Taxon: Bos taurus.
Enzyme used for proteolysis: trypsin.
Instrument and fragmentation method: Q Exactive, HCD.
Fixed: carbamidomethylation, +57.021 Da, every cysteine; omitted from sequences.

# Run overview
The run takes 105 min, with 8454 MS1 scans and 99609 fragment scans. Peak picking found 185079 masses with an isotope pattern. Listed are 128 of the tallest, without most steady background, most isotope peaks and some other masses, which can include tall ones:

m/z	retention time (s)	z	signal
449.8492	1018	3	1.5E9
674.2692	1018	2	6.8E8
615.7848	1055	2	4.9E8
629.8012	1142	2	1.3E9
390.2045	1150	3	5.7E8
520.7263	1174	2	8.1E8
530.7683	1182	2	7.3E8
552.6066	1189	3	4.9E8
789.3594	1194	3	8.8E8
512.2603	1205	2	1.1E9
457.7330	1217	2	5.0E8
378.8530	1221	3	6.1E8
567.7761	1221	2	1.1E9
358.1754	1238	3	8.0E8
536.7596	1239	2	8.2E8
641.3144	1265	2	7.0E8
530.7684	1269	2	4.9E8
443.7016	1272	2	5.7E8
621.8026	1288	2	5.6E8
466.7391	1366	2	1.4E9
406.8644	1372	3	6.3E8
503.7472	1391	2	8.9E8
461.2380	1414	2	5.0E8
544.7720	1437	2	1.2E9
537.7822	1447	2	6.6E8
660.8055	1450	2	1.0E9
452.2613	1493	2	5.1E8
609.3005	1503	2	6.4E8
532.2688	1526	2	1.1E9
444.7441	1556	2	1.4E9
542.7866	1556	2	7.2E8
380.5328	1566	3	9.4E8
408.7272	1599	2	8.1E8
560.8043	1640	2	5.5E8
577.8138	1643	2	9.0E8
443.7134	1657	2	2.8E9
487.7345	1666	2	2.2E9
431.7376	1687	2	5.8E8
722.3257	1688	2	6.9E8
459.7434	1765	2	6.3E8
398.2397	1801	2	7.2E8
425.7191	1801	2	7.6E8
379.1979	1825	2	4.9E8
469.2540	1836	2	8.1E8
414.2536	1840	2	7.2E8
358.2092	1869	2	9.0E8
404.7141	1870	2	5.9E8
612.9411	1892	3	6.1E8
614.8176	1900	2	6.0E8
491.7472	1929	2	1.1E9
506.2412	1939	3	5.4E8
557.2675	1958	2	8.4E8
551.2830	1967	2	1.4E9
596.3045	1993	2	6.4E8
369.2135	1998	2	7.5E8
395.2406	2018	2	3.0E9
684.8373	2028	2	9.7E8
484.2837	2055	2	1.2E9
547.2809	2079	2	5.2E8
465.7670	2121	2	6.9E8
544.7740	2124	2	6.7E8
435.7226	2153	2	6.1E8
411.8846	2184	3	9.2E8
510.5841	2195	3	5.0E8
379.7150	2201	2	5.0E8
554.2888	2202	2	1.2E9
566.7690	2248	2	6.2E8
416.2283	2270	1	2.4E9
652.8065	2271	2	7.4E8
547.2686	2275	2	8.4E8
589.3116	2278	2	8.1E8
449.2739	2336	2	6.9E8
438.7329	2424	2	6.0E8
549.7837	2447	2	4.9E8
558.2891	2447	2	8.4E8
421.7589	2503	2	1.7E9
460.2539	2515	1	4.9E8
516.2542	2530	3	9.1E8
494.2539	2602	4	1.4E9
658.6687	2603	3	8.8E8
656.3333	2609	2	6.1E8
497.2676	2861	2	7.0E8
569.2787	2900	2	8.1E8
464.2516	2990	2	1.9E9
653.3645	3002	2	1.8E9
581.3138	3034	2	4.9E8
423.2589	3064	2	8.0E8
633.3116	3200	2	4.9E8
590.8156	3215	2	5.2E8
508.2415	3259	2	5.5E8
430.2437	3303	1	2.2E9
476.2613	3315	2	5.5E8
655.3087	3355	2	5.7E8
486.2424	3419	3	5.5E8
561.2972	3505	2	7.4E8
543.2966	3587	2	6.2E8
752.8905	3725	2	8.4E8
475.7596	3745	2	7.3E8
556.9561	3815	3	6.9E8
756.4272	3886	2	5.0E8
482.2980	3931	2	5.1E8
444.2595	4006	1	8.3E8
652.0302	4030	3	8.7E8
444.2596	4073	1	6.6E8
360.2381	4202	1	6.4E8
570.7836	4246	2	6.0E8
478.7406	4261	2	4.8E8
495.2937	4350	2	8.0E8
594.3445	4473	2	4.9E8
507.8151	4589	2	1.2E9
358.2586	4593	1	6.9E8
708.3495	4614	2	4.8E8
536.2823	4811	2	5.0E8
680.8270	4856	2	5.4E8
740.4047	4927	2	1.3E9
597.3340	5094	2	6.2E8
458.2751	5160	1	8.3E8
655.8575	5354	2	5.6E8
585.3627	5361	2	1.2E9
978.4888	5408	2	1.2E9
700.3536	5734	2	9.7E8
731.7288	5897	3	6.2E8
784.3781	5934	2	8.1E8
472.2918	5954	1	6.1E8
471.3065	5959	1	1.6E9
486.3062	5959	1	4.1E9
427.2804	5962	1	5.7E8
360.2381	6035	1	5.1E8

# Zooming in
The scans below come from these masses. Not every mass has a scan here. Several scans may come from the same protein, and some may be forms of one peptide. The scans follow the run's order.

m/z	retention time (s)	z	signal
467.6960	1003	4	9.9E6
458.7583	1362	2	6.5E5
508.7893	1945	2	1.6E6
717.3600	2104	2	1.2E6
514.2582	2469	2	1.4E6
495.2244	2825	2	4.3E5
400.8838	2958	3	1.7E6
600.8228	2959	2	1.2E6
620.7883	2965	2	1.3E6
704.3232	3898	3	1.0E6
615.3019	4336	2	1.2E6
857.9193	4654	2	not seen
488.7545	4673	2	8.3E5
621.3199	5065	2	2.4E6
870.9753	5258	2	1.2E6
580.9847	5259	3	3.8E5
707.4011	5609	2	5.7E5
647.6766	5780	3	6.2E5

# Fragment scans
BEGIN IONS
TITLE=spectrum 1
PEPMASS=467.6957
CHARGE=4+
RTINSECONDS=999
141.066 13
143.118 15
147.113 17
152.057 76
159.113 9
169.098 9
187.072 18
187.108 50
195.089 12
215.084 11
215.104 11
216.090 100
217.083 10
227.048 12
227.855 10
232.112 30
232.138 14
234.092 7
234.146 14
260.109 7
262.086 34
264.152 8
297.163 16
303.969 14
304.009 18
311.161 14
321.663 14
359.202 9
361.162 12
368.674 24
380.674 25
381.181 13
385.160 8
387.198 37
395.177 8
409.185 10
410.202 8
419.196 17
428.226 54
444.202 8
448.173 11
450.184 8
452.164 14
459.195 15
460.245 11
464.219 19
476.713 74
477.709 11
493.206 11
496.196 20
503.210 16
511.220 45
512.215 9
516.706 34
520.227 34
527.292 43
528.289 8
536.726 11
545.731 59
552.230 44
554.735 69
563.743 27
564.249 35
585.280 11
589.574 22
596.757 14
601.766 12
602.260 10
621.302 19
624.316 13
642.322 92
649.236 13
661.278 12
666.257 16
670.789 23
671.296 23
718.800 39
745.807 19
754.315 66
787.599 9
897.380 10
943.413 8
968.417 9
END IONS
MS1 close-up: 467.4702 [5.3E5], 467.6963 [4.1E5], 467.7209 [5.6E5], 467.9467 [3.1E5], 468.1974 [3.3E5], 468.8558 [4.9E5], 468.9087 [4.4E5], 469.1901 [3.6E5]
Explained peaks: none made
Leading candidate: unassigned

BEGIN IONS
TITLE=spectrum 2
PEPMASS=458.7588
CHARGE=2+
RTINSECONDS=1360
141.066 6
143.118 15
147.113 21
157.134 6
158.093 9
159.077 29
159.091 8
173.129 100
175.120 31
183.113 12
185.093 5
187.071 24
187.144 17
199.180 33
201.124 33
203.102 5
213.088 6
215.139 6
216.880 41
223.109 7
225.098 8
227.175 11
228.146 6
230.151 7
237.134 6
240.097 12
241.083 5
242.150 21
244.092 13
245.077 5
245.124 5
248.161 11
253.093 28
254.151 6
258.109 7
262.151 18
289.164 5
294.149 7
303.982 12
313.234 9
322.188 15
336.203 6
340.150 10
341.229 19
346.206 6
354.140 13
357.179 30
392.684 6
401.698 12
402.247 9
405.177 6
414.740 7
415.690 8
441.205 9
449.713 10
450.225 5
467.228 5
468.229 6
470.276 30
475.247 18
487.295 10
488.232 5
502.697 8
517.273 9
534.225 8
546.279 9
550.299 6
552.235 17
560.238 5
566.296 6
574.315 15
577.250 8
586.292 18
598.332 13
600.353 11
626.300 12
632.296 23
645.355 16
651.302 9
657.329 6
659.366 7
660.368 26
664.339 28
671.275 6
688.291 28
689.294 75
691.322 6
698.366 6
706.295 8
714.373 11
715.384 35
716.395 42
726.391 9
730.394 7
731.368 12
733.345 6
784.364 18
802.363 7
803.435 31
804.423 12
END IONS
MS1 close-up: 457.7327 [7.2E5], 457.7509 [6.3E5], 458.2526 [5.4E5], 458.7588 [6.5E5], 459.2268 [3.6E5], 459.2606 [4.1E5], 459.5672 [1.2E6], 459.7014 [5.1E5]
Explained peaks:
* 147.113 = y1
* 173.129 = a2
* 183.113 = b2-H2O
* 201.124 = b2
* 242.150 = AAV internal
* 254.151 = b3-H2O
* 346.206 = y3
* 357.179 = VEQ internal
* 475.247 = y4
* 574.315 = y5
* 645.355 = y6
* 716.395 = y7
* 803.435 = y8
Leading candidate: LSAAVEQAK, very strong
Probably mixed in: GEVDDLNR, charge 2, m/z 459.22; its peaks: y1 175.120, b2 187.071, y2 289.164, y3 402.247, y4 517.273, y5 632.296, y6 731.368

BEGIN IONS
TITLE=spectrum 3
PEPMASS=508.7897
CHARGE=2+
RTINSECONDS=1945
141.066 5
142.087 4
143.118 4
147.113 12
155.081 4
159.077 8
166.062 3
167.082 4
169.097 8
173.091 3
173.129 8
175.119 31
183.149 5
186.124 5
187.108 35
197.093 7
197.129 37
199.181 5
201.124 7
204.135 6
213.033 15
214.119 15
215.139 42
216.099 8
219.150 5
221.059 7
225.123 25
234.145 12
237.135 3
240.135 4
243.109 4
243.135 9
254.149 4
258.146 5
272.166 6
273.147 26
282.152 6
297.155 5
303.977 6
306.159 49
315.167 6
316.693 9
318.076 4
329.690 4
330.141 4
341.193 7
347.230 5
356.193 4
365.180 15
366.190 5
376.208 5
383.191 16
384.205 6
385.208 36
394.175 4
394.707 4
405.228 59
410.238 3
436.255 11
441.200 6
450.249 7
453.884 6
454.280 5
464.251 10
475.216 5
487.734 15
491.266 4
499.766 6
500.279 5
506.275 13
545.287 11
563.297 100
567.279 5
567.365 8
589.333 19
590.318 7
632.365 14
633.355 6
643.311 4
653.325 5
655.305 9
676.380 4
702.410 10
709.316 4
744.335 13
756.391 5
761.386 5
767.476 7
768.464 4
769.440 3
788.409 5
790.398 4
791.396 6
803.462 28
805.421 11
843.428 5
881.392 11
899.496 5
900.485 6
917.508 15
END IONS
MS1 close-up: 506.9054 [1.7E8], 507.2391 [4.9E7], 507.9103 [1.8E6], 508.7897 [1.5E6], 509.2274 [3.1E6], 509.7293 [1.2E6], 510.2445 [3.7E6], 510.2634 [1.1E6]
Explained peaks:
* 147.113 = y1
* 186.124 = a2
* 197.093 = b2-NH3
* 214.119 = b2
* 234.145 = y2
* 297.155 = b3-H2O
* 315.167 = b3
* 347.230 = y3
* 410.238 = b4-H2O
* 450.249 = y8-H2O 2+
* 500.279 = precursor-NH3 2+
* 589.333 = y5
* 653.325 = b6-NH3
* 702.410 = y6
* 803.462 = y7
* 899.496 = y8-H2O
* 900.485 = y8-NH3
* 917.508 = y8
Leading candidate: VNTLNQLSK, very strong

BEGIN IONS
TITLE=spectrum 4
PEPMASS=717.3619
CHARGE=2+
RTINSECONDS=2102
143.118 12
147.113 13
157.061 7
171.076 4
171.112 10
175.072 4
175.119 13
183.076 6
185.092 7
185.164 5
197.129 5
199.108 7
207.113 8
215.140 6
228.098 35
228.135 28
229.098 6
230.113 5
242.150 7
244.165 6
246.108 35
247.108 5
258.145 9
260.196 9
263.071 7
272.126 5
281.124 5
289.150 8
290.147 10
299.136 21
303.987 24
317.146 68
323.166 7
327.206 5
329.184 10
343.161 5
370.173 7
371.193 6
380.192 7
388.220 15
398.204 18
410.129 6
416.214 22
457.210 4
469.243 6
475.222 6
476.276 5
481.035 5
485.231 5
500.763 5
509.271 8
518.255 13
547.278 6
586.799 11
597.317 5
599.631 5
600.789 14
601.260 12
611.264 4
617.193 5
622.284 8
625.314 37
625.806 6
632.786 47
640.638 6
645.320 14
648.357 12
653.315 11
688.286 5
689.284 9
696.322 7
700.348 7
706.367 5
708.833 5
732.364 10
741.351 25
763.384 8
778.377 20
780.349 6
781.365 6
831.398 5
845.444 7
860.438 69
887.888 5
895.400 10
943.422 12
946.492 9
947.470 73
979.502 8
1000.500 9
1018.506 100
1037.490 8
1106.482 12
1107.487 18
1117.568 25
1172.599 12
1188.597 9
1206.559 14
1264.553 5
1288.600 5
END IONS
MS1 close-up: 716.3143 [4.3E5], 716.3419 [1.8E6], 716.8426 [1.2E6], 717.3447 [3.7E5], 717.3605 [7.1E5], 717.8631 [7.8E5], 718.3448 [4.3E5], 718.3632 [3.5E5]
Explained peaks:
* 143.118 = AV-CO internal
* 147.113 = y1
* 157.061 = b2-H2O
* 171.112 = AV internal
* 175.072 = b2
* 185.092 = SP internal
* 228.098 = b3-H2O
* 230.113 = SAA internal
* 242.150 = AAV internal
* 246.108 = b3
* 258.145 = VAS internal
* 260.196 = y2
* 289.150 = a4
* 299.136 = b4-H2O
* 317.146 = b4
* 329.184 = SAAV internal
* 388.220 = a5
* 398.204 = b5-H2O
* 416.214 = b5
* 469.243 = b6-H2O
* 476.276 = y4
* 648.357 = y6
* 763.384 = y7
* 860.438 = y8
* 947.470 = y9
* 1000.500 = y10-H2O
* 1018.506 = y10
* 1117.568 = y11
Leading candidate: SSAAVASPDATTDLK, very strong

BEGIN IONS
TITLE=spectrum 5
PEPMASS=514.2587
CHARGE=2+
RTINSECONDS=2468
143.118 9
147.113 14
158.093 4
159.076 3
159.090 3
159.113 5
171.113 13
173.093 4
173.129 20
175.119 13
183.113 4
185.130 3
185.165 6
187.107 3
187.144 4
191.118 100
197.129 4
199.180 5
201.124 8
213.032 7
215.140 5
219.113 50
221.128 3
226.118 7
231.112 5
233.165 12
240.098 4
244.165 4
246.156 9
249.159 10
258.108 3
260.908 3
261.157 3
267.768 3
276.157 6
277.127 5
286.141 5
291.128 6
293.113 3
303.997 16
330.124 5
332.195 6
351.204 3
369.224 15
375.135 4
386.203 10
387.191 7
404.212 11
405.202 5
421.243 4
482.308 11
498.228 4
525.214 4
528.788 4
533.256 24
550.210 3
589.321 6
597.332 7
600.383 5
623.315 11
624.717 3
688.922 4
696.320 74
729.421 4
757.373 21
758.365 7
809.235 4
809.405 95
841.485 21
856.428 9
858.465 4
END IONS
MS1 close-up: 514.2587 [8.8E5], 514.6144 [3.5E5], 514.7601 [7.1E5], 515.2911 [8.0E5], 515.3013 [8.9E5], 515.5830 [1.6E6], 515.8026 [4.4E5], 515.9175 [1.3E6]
Explained peaks:
* 147.113 = y1
* 191.118 = a2
* 219.113 = b2
* 240.098 = EQ-H2O internal
* 258.108 = EQ internal
* 276.157 = y2
* 293.113 = YE internal
* 332.195 = b3
* 386.203 = y3-H2O
* 387.191 = y3-NH3
* 404.212 = y3
* 405.202 = y6 2+
* 533.256 = y4
* 550.210 = YEQE internal
* 696.320 = y5
* 809.405 = y6
Leading candidate: AFLYEQEK, very strong

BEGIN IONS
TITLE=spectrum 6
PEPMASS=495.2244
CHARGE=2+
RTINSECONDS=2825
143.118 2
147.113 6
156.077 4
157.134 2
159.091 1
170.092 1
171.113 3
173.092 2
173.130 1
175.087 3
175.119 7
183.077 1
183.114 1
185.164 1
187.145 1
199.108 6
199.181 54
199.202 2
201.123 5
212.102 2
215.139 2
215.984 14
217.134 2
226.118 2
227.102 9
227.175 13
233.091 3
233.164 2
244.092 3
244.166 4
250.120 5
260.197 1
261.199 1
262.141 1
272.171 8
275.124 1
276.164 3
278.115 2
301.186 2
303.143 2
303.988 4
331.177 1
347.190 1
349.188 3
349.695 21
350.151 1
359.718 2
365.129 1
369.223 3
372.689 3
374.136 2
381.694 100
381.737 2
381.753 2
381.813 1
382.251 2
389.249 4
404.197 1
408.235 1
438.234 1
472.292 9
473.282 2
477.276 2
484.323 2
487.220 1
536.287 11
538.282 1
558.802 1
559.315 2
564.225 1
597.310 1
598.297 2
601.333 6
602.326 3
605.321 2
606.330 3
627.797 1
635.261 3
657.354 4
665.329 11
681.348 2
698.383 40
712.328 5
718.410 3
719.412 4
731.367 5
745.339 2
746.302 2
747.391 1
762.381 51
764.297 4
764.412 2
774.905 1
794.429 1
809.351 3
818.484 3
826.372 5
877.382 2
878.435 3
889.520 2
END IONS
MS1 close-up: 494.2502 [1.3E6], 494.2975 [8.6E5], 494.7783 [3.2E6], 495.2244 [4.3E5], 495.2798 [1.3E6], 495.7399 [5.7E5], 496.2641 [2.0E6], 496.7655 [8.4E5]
Explained peaks:
* 147.113 = y1
* 250.120 = a2
* 260.197 = y2
* 278.115 = b2
* 712.328 = y5
* 809.351 = y6-NH3
* 826.372 = y6
Leading candidate: YNCEYIK, strong

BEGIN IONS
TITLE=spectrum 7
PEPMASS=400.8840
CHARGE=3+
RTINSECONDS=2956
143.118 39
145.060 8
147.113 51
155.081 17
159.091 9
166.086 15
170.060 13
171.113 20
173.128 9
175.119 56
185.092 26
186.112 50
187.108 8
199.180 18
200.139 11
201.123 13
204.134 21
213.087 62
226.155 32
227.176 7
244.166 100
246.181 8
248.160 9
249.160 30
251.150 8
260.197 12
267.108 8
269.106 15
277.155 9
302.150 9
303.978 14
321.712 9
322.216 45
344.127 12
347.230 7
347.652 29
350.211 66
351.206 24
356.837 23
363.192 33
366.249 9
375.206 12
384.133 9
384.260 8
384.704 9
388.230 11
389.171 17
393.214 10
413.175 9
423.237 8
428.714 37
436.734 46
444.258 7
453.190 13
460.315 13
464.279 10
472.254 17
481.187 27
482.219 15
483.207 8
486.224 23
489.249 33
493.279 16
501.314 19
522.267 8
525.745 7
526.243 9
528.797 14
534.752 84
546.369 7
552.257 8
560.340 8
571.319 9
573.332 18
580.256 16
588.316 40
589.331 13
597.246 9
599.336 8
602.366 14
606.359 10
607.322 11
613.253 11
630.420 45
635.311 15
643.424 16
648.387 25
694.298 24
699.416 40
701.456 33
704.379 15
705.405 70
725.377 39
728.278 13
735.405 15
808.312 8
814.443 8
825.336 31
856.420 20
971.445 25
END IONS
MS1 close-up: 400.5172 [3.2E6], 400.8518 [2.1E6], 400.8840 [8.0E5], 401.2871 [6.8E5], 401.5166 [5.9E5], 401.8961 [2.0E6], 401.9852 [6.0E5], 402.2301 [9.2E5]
Explained peaks:
* 145.060 = b2
* 147.113 = y1
* 187.108 = y2-NH3
* 204.134 = y2
* 351.206 = y3
* 436.734 = y8 2+
* 464.279 = y4
* 493.279 = y9 2+
* 528.797 = y10 2+
* 589.331 = y6-NH3
* 606.359 = y6
* 735.405 = y7
Leading candidate: GSALHEAALFGK, strong
Probably mixed in: MPDMHVNMPK, charge 3, m/z 400.52; its peaks: y2 244.166, b3 344.127, y3 375.206, y4 489.249, y5 588.316, y6 725.377, b7 825.336, y7 856.420, y8 971.445

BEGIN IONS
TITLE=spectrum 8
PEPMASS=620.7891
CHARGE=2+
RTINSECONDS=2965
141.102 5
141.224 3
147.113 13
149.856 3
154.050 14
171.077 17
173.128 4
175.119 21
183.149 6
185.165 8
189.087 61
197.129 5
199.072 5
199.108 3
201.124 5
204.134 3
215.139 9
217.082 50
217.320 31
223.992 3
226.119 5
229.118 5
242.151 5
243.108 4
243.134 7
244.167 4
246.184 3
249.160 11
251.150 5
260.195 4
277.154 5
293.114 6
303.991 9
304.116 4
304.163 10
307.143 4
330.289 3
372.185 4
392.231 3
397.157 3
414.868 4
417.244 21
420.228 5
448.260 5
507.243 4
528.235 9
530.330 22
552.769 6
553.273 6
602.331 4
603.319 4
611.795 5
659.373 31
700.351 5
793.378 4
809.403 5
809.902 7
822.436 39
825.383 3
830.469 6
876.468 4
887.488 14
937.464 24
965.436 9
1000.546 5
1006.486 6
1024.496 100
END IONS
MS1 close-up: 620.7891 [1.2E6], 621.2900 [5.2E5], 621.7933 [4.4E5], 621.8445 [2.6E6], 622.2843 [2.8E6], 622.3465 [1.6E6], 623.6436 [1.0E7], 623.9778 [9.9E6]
Explained peaks:
* 175.119 = y1
* 189.087 = a2
* 199.072 = b2-H2O
* 215.139 = EI-CO internal
* 217.082 = b2
* 243.134 = EI internal
* 293.114 = YE internal
* 304.116 = b3
* 304.163 = y2
* 417.244 = y3
* 530.330 = y4
* 659.373 = y5
* 822.436 = y6
* 937.464 = y7
* 1006.486 = y8-H2O
* 1024.496 = y8
Leading candidate: SESDYEILER, very strong

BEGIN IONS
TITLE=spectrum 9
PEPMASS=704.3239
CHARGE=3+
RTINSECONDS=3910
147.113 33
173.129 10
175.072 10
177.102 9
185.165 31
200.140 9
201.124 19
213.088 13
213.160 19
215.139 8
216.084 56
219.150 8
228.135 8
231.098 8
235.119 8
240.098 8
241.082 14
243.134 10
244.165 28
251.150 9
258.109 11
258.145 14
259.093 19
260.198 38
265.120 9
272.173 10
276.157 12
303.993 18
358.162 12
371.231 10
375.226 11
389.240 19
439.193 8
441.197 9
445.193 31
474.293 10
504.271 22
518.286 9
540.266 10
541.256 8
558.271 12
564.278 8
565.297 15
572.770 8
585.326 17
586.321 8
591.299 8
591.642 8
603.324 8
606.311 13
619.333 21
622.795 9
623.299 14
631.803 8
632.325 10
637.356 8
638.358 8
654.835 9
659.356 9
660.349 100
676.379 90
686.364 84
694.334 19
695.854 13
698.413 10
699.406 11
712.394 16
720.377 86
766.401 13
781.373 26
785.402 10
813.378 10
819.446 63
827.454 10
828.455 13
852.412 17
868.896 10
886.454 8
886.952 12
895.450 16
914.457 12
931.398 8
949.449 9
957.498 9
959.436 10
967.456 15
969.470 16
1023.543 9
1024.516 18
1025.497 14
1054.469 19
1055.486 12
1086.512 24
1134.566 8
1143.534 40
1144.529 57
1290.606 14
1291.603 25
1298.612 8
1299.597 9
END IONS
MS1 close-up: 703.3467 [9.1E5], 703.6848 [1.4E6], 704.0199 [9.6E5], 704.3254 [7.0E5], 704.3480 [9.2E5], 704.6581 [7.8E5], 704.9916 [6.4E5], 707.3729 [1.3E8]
Explained peaks:
* 147.113 = y1
* 175.072 = b2
* 244.165 = y2
* 258.109 = b3-H2O
* 565.297 = y5
* 572.770 = b11 2+
* 694.334 = y6
* 781.373 = y7
* 813.378 = b8
* 852.412 = y8
* 868.896 = y16 2+
* 967.456 = y9
* 1054.469 = y10
* 1144.529 = b11
* 1298.612 = y12
Leading candidate: SSTVSVHDPFSDASESSFPK, very strong
Probably mixed in: IVDRIDSDGDGFVTTEELK, charge 3, m/z 703.69; its peaks: b2 213.160, y2 260.198, y3 389.240, y4 518.286, y5 619.333, y6 720.377, y7 819.446, b8 914.457, y9 1023.543, b10 1086.512, b11 1143.534, b12 1290.606

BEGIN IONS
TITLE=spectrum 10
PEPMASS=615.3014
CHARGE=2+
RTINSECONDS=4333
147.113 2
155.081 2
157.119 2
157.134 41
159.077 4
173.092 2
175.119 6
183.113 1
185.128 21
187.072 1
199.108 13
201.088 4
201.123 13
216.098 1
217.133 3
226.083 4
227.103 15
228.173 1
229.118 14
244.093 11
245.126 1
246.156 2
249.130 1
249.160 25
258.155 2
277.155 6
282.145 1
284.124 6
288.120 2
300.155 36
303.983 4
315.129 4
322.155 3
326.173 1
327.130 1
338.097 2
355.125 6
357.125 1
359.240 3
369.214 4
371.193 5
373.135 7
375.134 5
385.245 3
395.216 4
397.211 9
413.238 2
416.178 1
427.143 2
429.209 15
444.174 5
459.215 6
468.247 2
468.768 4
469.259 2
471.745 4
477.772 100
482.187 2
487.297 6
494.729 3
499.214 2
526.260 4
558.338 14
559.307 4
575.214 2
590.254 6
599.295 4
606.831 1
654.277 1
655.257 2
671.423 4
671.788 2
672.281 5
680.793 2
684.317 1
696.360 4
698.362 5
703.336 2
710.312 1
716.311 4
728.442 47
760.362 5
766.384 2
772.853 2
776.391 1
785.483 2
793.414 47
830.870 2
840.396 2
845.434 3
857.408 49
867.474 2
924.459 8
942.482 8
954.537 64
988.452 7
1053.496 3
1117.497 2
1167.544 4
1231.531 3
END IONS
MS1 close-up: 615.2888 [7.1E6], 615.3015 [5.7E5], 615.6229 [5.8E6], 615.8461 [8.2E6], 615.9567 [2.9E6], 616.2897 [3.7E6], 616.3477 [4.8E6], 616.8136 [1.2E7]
Explained peaks:
* 159.077 = b2
* 175.119 = y1
* 288.120 = b3
* 471.745 = y7 2+
* 599.295 = y4
* 698.362 = y5
* 760.362 = b7-H2O
* 845.434 = y6
* 942.482 = y7
Leading candidate: TGEPFVFNYR, strong

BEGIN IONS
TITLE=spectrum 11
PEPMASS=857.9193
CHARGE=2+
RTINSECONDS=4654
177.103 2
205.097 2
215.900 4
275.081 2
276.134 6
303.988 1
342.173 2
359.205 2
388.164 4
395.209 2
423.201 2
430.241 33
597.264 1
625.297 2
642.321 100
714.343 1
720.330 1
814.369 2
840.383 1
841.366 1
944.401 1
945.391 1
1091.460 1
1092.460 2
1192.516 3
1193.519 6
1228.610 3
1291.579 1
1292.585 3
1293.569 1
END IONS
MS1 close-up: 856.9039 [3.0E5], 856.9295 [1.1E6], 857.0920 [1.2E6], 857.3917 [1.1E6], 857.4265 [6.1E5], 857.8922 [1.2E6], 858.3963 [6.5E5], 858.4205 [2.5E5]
Explained peaks:
* 275.081 = b2
* 388.164 = b3
* 1228.610 = y10
Leading candidate: CNLVPTDEITVYYK, weak
Probably mixed in: GFAFVTFDDHDTVDK, charge 2, m/z 857.39; its peaks: b2 205.097, b3 276.134, b4 423.201, y6 714.343, y8 944.401, y9 1091.460, y10 1192.516, y11 1291.579

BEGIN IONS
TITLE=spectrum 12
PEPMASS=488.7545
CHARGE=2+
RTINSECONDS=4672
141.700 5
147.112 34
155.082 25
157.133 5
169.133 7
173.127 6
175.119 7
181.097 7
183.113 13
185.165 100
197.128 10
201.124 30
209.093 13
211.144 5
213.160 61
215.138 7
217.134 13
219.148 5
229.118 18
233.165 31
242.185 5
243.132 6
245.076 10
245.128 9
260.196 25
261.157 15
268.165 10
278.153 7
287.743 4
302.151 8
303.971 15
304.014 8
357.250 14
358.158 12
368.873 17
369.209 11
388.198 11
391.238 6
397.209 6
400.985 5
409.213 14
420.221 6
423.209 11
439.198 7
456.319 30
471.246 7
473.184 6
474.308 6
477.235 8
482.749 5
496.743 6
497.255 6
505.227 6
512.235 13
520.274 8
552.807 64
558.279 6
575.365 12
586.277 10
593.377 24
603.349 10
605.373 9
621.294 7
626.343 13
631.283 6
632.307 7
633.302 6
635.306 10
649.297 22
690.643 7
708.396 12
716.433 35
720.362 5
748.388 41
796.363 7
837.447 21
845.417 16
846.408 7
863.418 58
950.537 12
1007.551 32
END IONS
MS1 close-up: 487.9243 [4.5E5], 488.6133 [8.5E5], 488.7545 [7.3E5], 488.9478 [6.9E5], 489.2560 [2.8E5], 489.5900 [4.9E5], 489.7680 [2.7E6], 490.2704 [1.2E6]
Explained peaks:
* 147.112 = y1
* 201.124 = a2
* 229.118 = b2
* 278.153 = y2
* 358.158 = LDE internal
* 391.238 = y3
* 423.209 = y7-H2O 2+
* 471.246 = LDEL internal
* 473.184 = DLDE internal
* 520.274 = y4
* 558.279 = a5
* 586.277 = b5
* 635.306 = y5
* 748.388 = y6
* 845.417 = y7-H2O
* 863.418 = y7
Leading candidate: IDLDELMK, very strong
Probably mixed in: VLFPGIEDHPVLK, charge 3, m/z 488.61; its peaks: b2 213.160, y2 260.196, y4 456.319, y5 593.377, y7 837.447, y9 1007.551

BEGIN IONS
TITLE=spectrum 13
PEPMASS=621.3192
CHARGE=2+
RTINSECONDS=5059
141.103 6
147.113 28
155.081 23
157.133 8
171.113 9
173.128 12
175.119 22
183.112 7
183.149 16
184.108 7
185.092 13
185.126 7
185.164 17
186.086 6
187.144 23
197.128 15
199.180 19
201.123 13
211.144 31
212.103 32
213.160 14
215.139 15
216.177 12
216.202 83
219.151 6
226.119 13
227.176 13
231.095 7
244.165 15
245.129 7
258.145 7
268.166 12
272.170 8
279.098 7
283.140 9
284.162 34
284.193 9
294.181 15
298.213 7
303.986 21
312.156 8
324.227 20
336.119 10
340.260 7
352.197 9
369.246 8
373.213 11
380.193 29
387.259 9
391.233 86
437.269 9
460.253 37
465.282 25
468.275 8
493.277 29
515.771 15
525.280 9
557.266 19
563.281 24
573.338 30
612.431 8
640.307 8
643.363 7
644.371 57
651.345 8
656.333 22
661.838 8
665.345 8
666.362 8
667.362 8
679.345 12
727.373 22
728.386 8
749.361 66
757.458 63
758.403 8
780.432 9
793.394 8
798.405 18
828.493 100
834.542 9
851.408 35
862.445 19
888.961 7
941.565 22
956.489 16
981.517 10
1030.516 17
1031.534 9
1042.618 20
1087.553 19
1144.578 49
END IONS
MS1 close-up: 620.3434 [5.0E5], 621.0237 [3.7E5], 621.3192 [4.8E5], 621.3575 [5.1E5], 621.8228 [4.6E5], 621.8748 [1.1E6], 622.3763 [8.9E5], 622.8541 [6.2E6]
Explained peaks:
* 147.113 = y1
* 155.081 = b2
* 184.108 = a3
* 212.103 = b3
* 226.119 = GPA internal
* 283.140 = GGPA internal
* 294.181 = y2
* 352.197 = a5
* 380.193 = b5
* 391.233 = y3
* 465.282 = a6
* 493.277 = b6
* 515.771 = y9 2+
* 525.280 = PALWG internal
* 563.281 = y5
* 640.307 = PALWGD internal
* 749.361 = y6
* 851.408 = b9
* 862.445 = y7
* 1087.553 = y10
* 1144.578 = y11
Leading candidate: PGGPALWGDPFK, very strong

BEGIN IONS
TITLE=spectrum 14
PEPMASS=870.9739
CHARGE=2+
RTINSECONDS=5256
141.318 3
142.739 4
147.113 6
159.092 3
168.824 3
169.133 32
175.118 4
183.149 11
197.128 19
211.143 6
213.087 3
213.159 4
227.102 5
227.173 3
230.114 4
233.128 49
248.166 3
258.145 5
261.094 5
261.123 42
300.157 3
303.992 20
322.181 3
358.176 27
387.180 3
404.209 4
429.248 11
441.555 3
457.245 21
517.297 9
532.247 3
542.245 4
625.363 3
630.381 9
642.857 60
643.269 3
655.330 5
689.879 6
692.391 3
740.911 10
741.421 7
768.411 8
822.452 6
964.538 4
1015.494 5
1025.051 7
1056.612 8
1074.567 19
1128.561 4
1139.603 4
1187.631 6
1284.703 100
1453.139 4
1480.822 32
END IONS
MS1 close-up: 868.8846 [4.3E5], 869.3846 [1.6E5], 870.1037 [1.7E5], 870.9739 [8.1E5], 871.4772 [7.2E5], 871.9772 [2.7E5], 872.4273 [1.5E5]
Explained peaks:
* 147.113 = y1
* 169.133 = PV-CO internal
* 183.149 = PI-CO internal
* 197.128 = PV internal
* 211.143 = PI internal
* 227.173 = IL internal
* 233.128 = a2
* 258.145 = y2-H2O
* 261.123 = b2
* 358.176 = b3
* 404.209 = y3
* 429.248 = a4
* 457.245 = b4
* 517.297 = y4
* 542.245 = PISDE internal
* 630.381 = y5
* 642.857 = y11 2+
* 655.330 = PISDEI internal
* 692.391 = y12 2+
* 740.911 = y13 2+
* 822.452 = y14 2+
* 1074.567 = y9
* 1284.703 = y11
* 1480.822 = y13
Leading candidate: PYPVPISDEILIQEK, very strong

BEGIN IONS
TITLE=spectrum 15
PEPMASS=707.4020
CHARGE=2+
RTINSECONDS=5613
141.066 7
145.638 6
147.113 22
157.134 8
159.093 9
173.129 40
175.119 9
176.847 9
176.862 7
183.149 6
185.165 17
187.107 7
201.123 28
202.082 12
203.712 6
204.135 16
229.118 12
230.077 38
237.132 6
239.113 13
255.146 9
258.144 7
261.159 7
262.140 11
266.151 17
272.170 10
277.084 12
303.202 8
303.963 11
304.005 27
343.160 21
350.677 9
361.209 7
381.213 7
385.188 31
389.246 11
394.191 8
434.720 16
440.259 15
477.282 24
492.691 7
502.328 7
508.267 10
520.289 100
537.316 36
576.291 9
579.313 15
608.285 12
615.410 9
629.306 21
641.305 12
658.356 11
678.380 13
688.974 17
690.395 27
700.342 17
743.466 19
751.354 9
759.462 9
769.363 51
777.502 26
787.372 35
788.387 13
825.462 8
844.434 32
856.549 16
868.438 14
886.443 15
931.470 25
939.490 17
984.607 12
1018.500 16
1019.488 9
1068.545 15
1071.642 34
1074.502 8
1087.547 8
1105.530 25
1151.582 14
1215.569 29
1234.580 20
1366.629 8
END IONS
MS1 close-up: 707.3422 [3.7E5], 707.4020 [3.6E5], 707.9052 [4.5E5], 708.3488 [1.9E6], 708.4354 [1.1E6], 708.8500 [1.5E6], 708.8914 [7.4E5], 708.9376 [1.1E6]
Explained peaks:
* 147.113 = y1
* 202.082 = a2
* 230.077 = b2
* 258.144 = y2-H2O
* 343.160 = b3
* 502.328 = y4
* 615.410 = y5
* 743.466 = y6
* 856.549 = y7
* 984.607 = y8
* 1071.642 = y9
Leading candidate: NDLSQLQLLIEK, very strong
Probably mixed in: HTFSGVASVESSSGEAFHVGK, charge 3, m/z 707.34; its peaks: y2 204.135, b2 239.113, y3 303.202, y4 440.259, b6 629.306, b7 700.342, b8 787.372, y8 844.434, b9 886.443, y9 931.470, y10 1018.500, y11 1105.530

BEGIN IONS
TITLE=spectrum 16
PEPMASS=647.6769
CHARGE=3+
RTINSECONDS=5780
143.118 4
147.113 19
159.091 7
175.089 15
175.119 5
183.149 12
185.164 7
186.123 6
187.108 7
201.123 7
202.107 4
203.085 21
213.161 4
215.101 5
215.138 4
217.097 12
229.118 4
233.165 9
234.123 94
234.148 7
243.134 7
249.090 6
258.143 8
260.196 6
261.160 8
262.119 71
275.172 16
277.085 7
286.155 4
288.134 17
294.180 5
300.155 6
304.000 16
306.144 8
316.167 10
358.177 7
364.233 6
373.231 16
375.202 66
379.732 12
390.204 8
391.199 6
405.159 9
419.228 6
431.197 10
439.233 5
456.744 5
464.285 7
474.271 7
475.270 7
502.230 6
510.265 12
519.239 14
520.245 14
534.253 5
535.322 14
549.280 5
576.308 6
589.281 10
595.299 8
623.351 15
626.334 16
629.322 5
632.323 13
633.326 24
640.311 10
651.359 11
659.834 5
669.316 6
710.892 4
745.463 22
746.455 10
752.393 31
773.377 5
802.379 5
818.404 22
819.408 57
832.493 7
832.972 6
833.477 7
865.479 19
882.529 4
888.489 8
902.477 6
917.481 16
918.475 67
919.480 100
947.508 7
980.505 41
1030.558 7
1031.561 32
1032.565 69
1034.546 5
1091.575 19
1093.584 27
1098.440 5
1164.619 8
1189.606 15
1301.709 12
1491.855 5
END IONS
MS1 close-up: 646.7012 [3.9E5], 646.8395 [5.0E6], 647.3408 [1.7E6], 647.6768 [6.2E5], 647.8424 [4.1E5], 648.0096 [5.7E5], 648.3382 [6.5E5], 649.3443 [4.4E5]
Explained peaks:
* 147.113 = y1
* 249.090 = a2
* 260.196 = y2
* 277.085 = b2
* 373.231 = y7 2+
* 464.285 = y4
* 535.322 = y5
* 640.311 = b5
* 651.359 = y13 2+
* 745.463 = y7
* 832.493 = y8
* 832.972 = y16 2+
* 833.477 = y16 2+ isotope
* 888.489 = y17-H2O 2+
* 947.508 = y9
* 1034.546 = y10
* 1091.575 = y11
* 1301.709 = y13
Leading candidate: M[+15.9949]ELLHPLGSDSPIAGFLK, strong
Probably mixed in: MALDIEIATYR, charge 2, m/z 648.34; its peaks: y1 175.119, b2 203.085, b3 316.167, b4 431.197, y3 439.233, y4 510.265, y5 623.351, y6 752.393, y7 865.479, y8 980.505, y9 1093.584, y10 1164.619

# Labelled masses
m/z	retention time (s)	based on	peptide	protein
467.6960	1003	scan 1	no label	-
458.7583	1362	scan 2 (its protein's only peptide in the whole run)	LSAAVEQAK	ACTR5 (rests on one peptide)
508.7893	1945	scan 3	VNTLNQLSK	IQGAP2
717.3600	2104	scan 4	SSAAVASPDATTDLK	ARID1B
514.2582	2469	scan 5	AFLYEQEK	IQGAP2
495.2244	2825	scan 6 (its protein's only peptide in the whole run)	YNCEYIK	ART1 (rests on one peptide)
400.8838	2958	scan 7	GSALHEAALFGK	ANKS1A
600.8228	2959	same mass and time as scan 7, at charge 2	GSALHEAALFGK	ANKS1A
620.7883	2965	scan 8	SESDYEILER	IARS1
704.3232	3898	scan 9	SSTVSVHDPFSDASESSFPK	ARID1B
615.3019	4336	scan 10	TGEPFVFNYR	ARB2A
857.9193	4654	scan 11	CNLVPTDEITVYYK (only a guess)	IARS1, if the peptide is right
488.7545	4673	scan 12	IDLDELMK	ARB2A
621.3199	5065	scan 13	PGGPALWGDPFK	NIPSNAP3A
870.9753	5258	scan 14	PYPVPISDEILIQEK	IARS1
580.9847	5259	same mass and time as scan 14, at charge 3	PYPVPISDEILIQEK	IARS1
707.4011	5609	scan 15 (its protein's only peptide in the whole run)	NDLSQLQLLIEK	SFR1 (rests on one peptide)
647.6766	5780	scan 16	M[+15.9949]ELLHPLGSDSPIAGFLK	MCEE

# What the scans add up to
- Scans 3 and 5: 2 peptides of IQ motif containing GTPase activating protein 2 (IQGAP2, A0AAA9TLU6). These scans cover residues 689-696 and 1271-1279 of its 1579 residues.
- Scans 4 and 9: 2 peptides of AT-rich interaction domain 1B (ARID1B, A0A3Q1MXM3). These scans cover residues 1385-1404 and 1915-1929 of its 2403 residues.
- Scans 8 and 14: 2 peptides of Isoleucine--tRNA ligase, cytoplasmic (IARS1, A0AAA9TK25). These scans cover residues 285-294 and 1059-1073 of its 1278 residues. Scan 11 may belong here too.
- Scans 10 and 12: 2 peptides of ARB2 cotranscriptional regulator A (ARB2A, A0A3Q1NM09). These scans cover residues 41-48 and 78-87 of its 416 residues.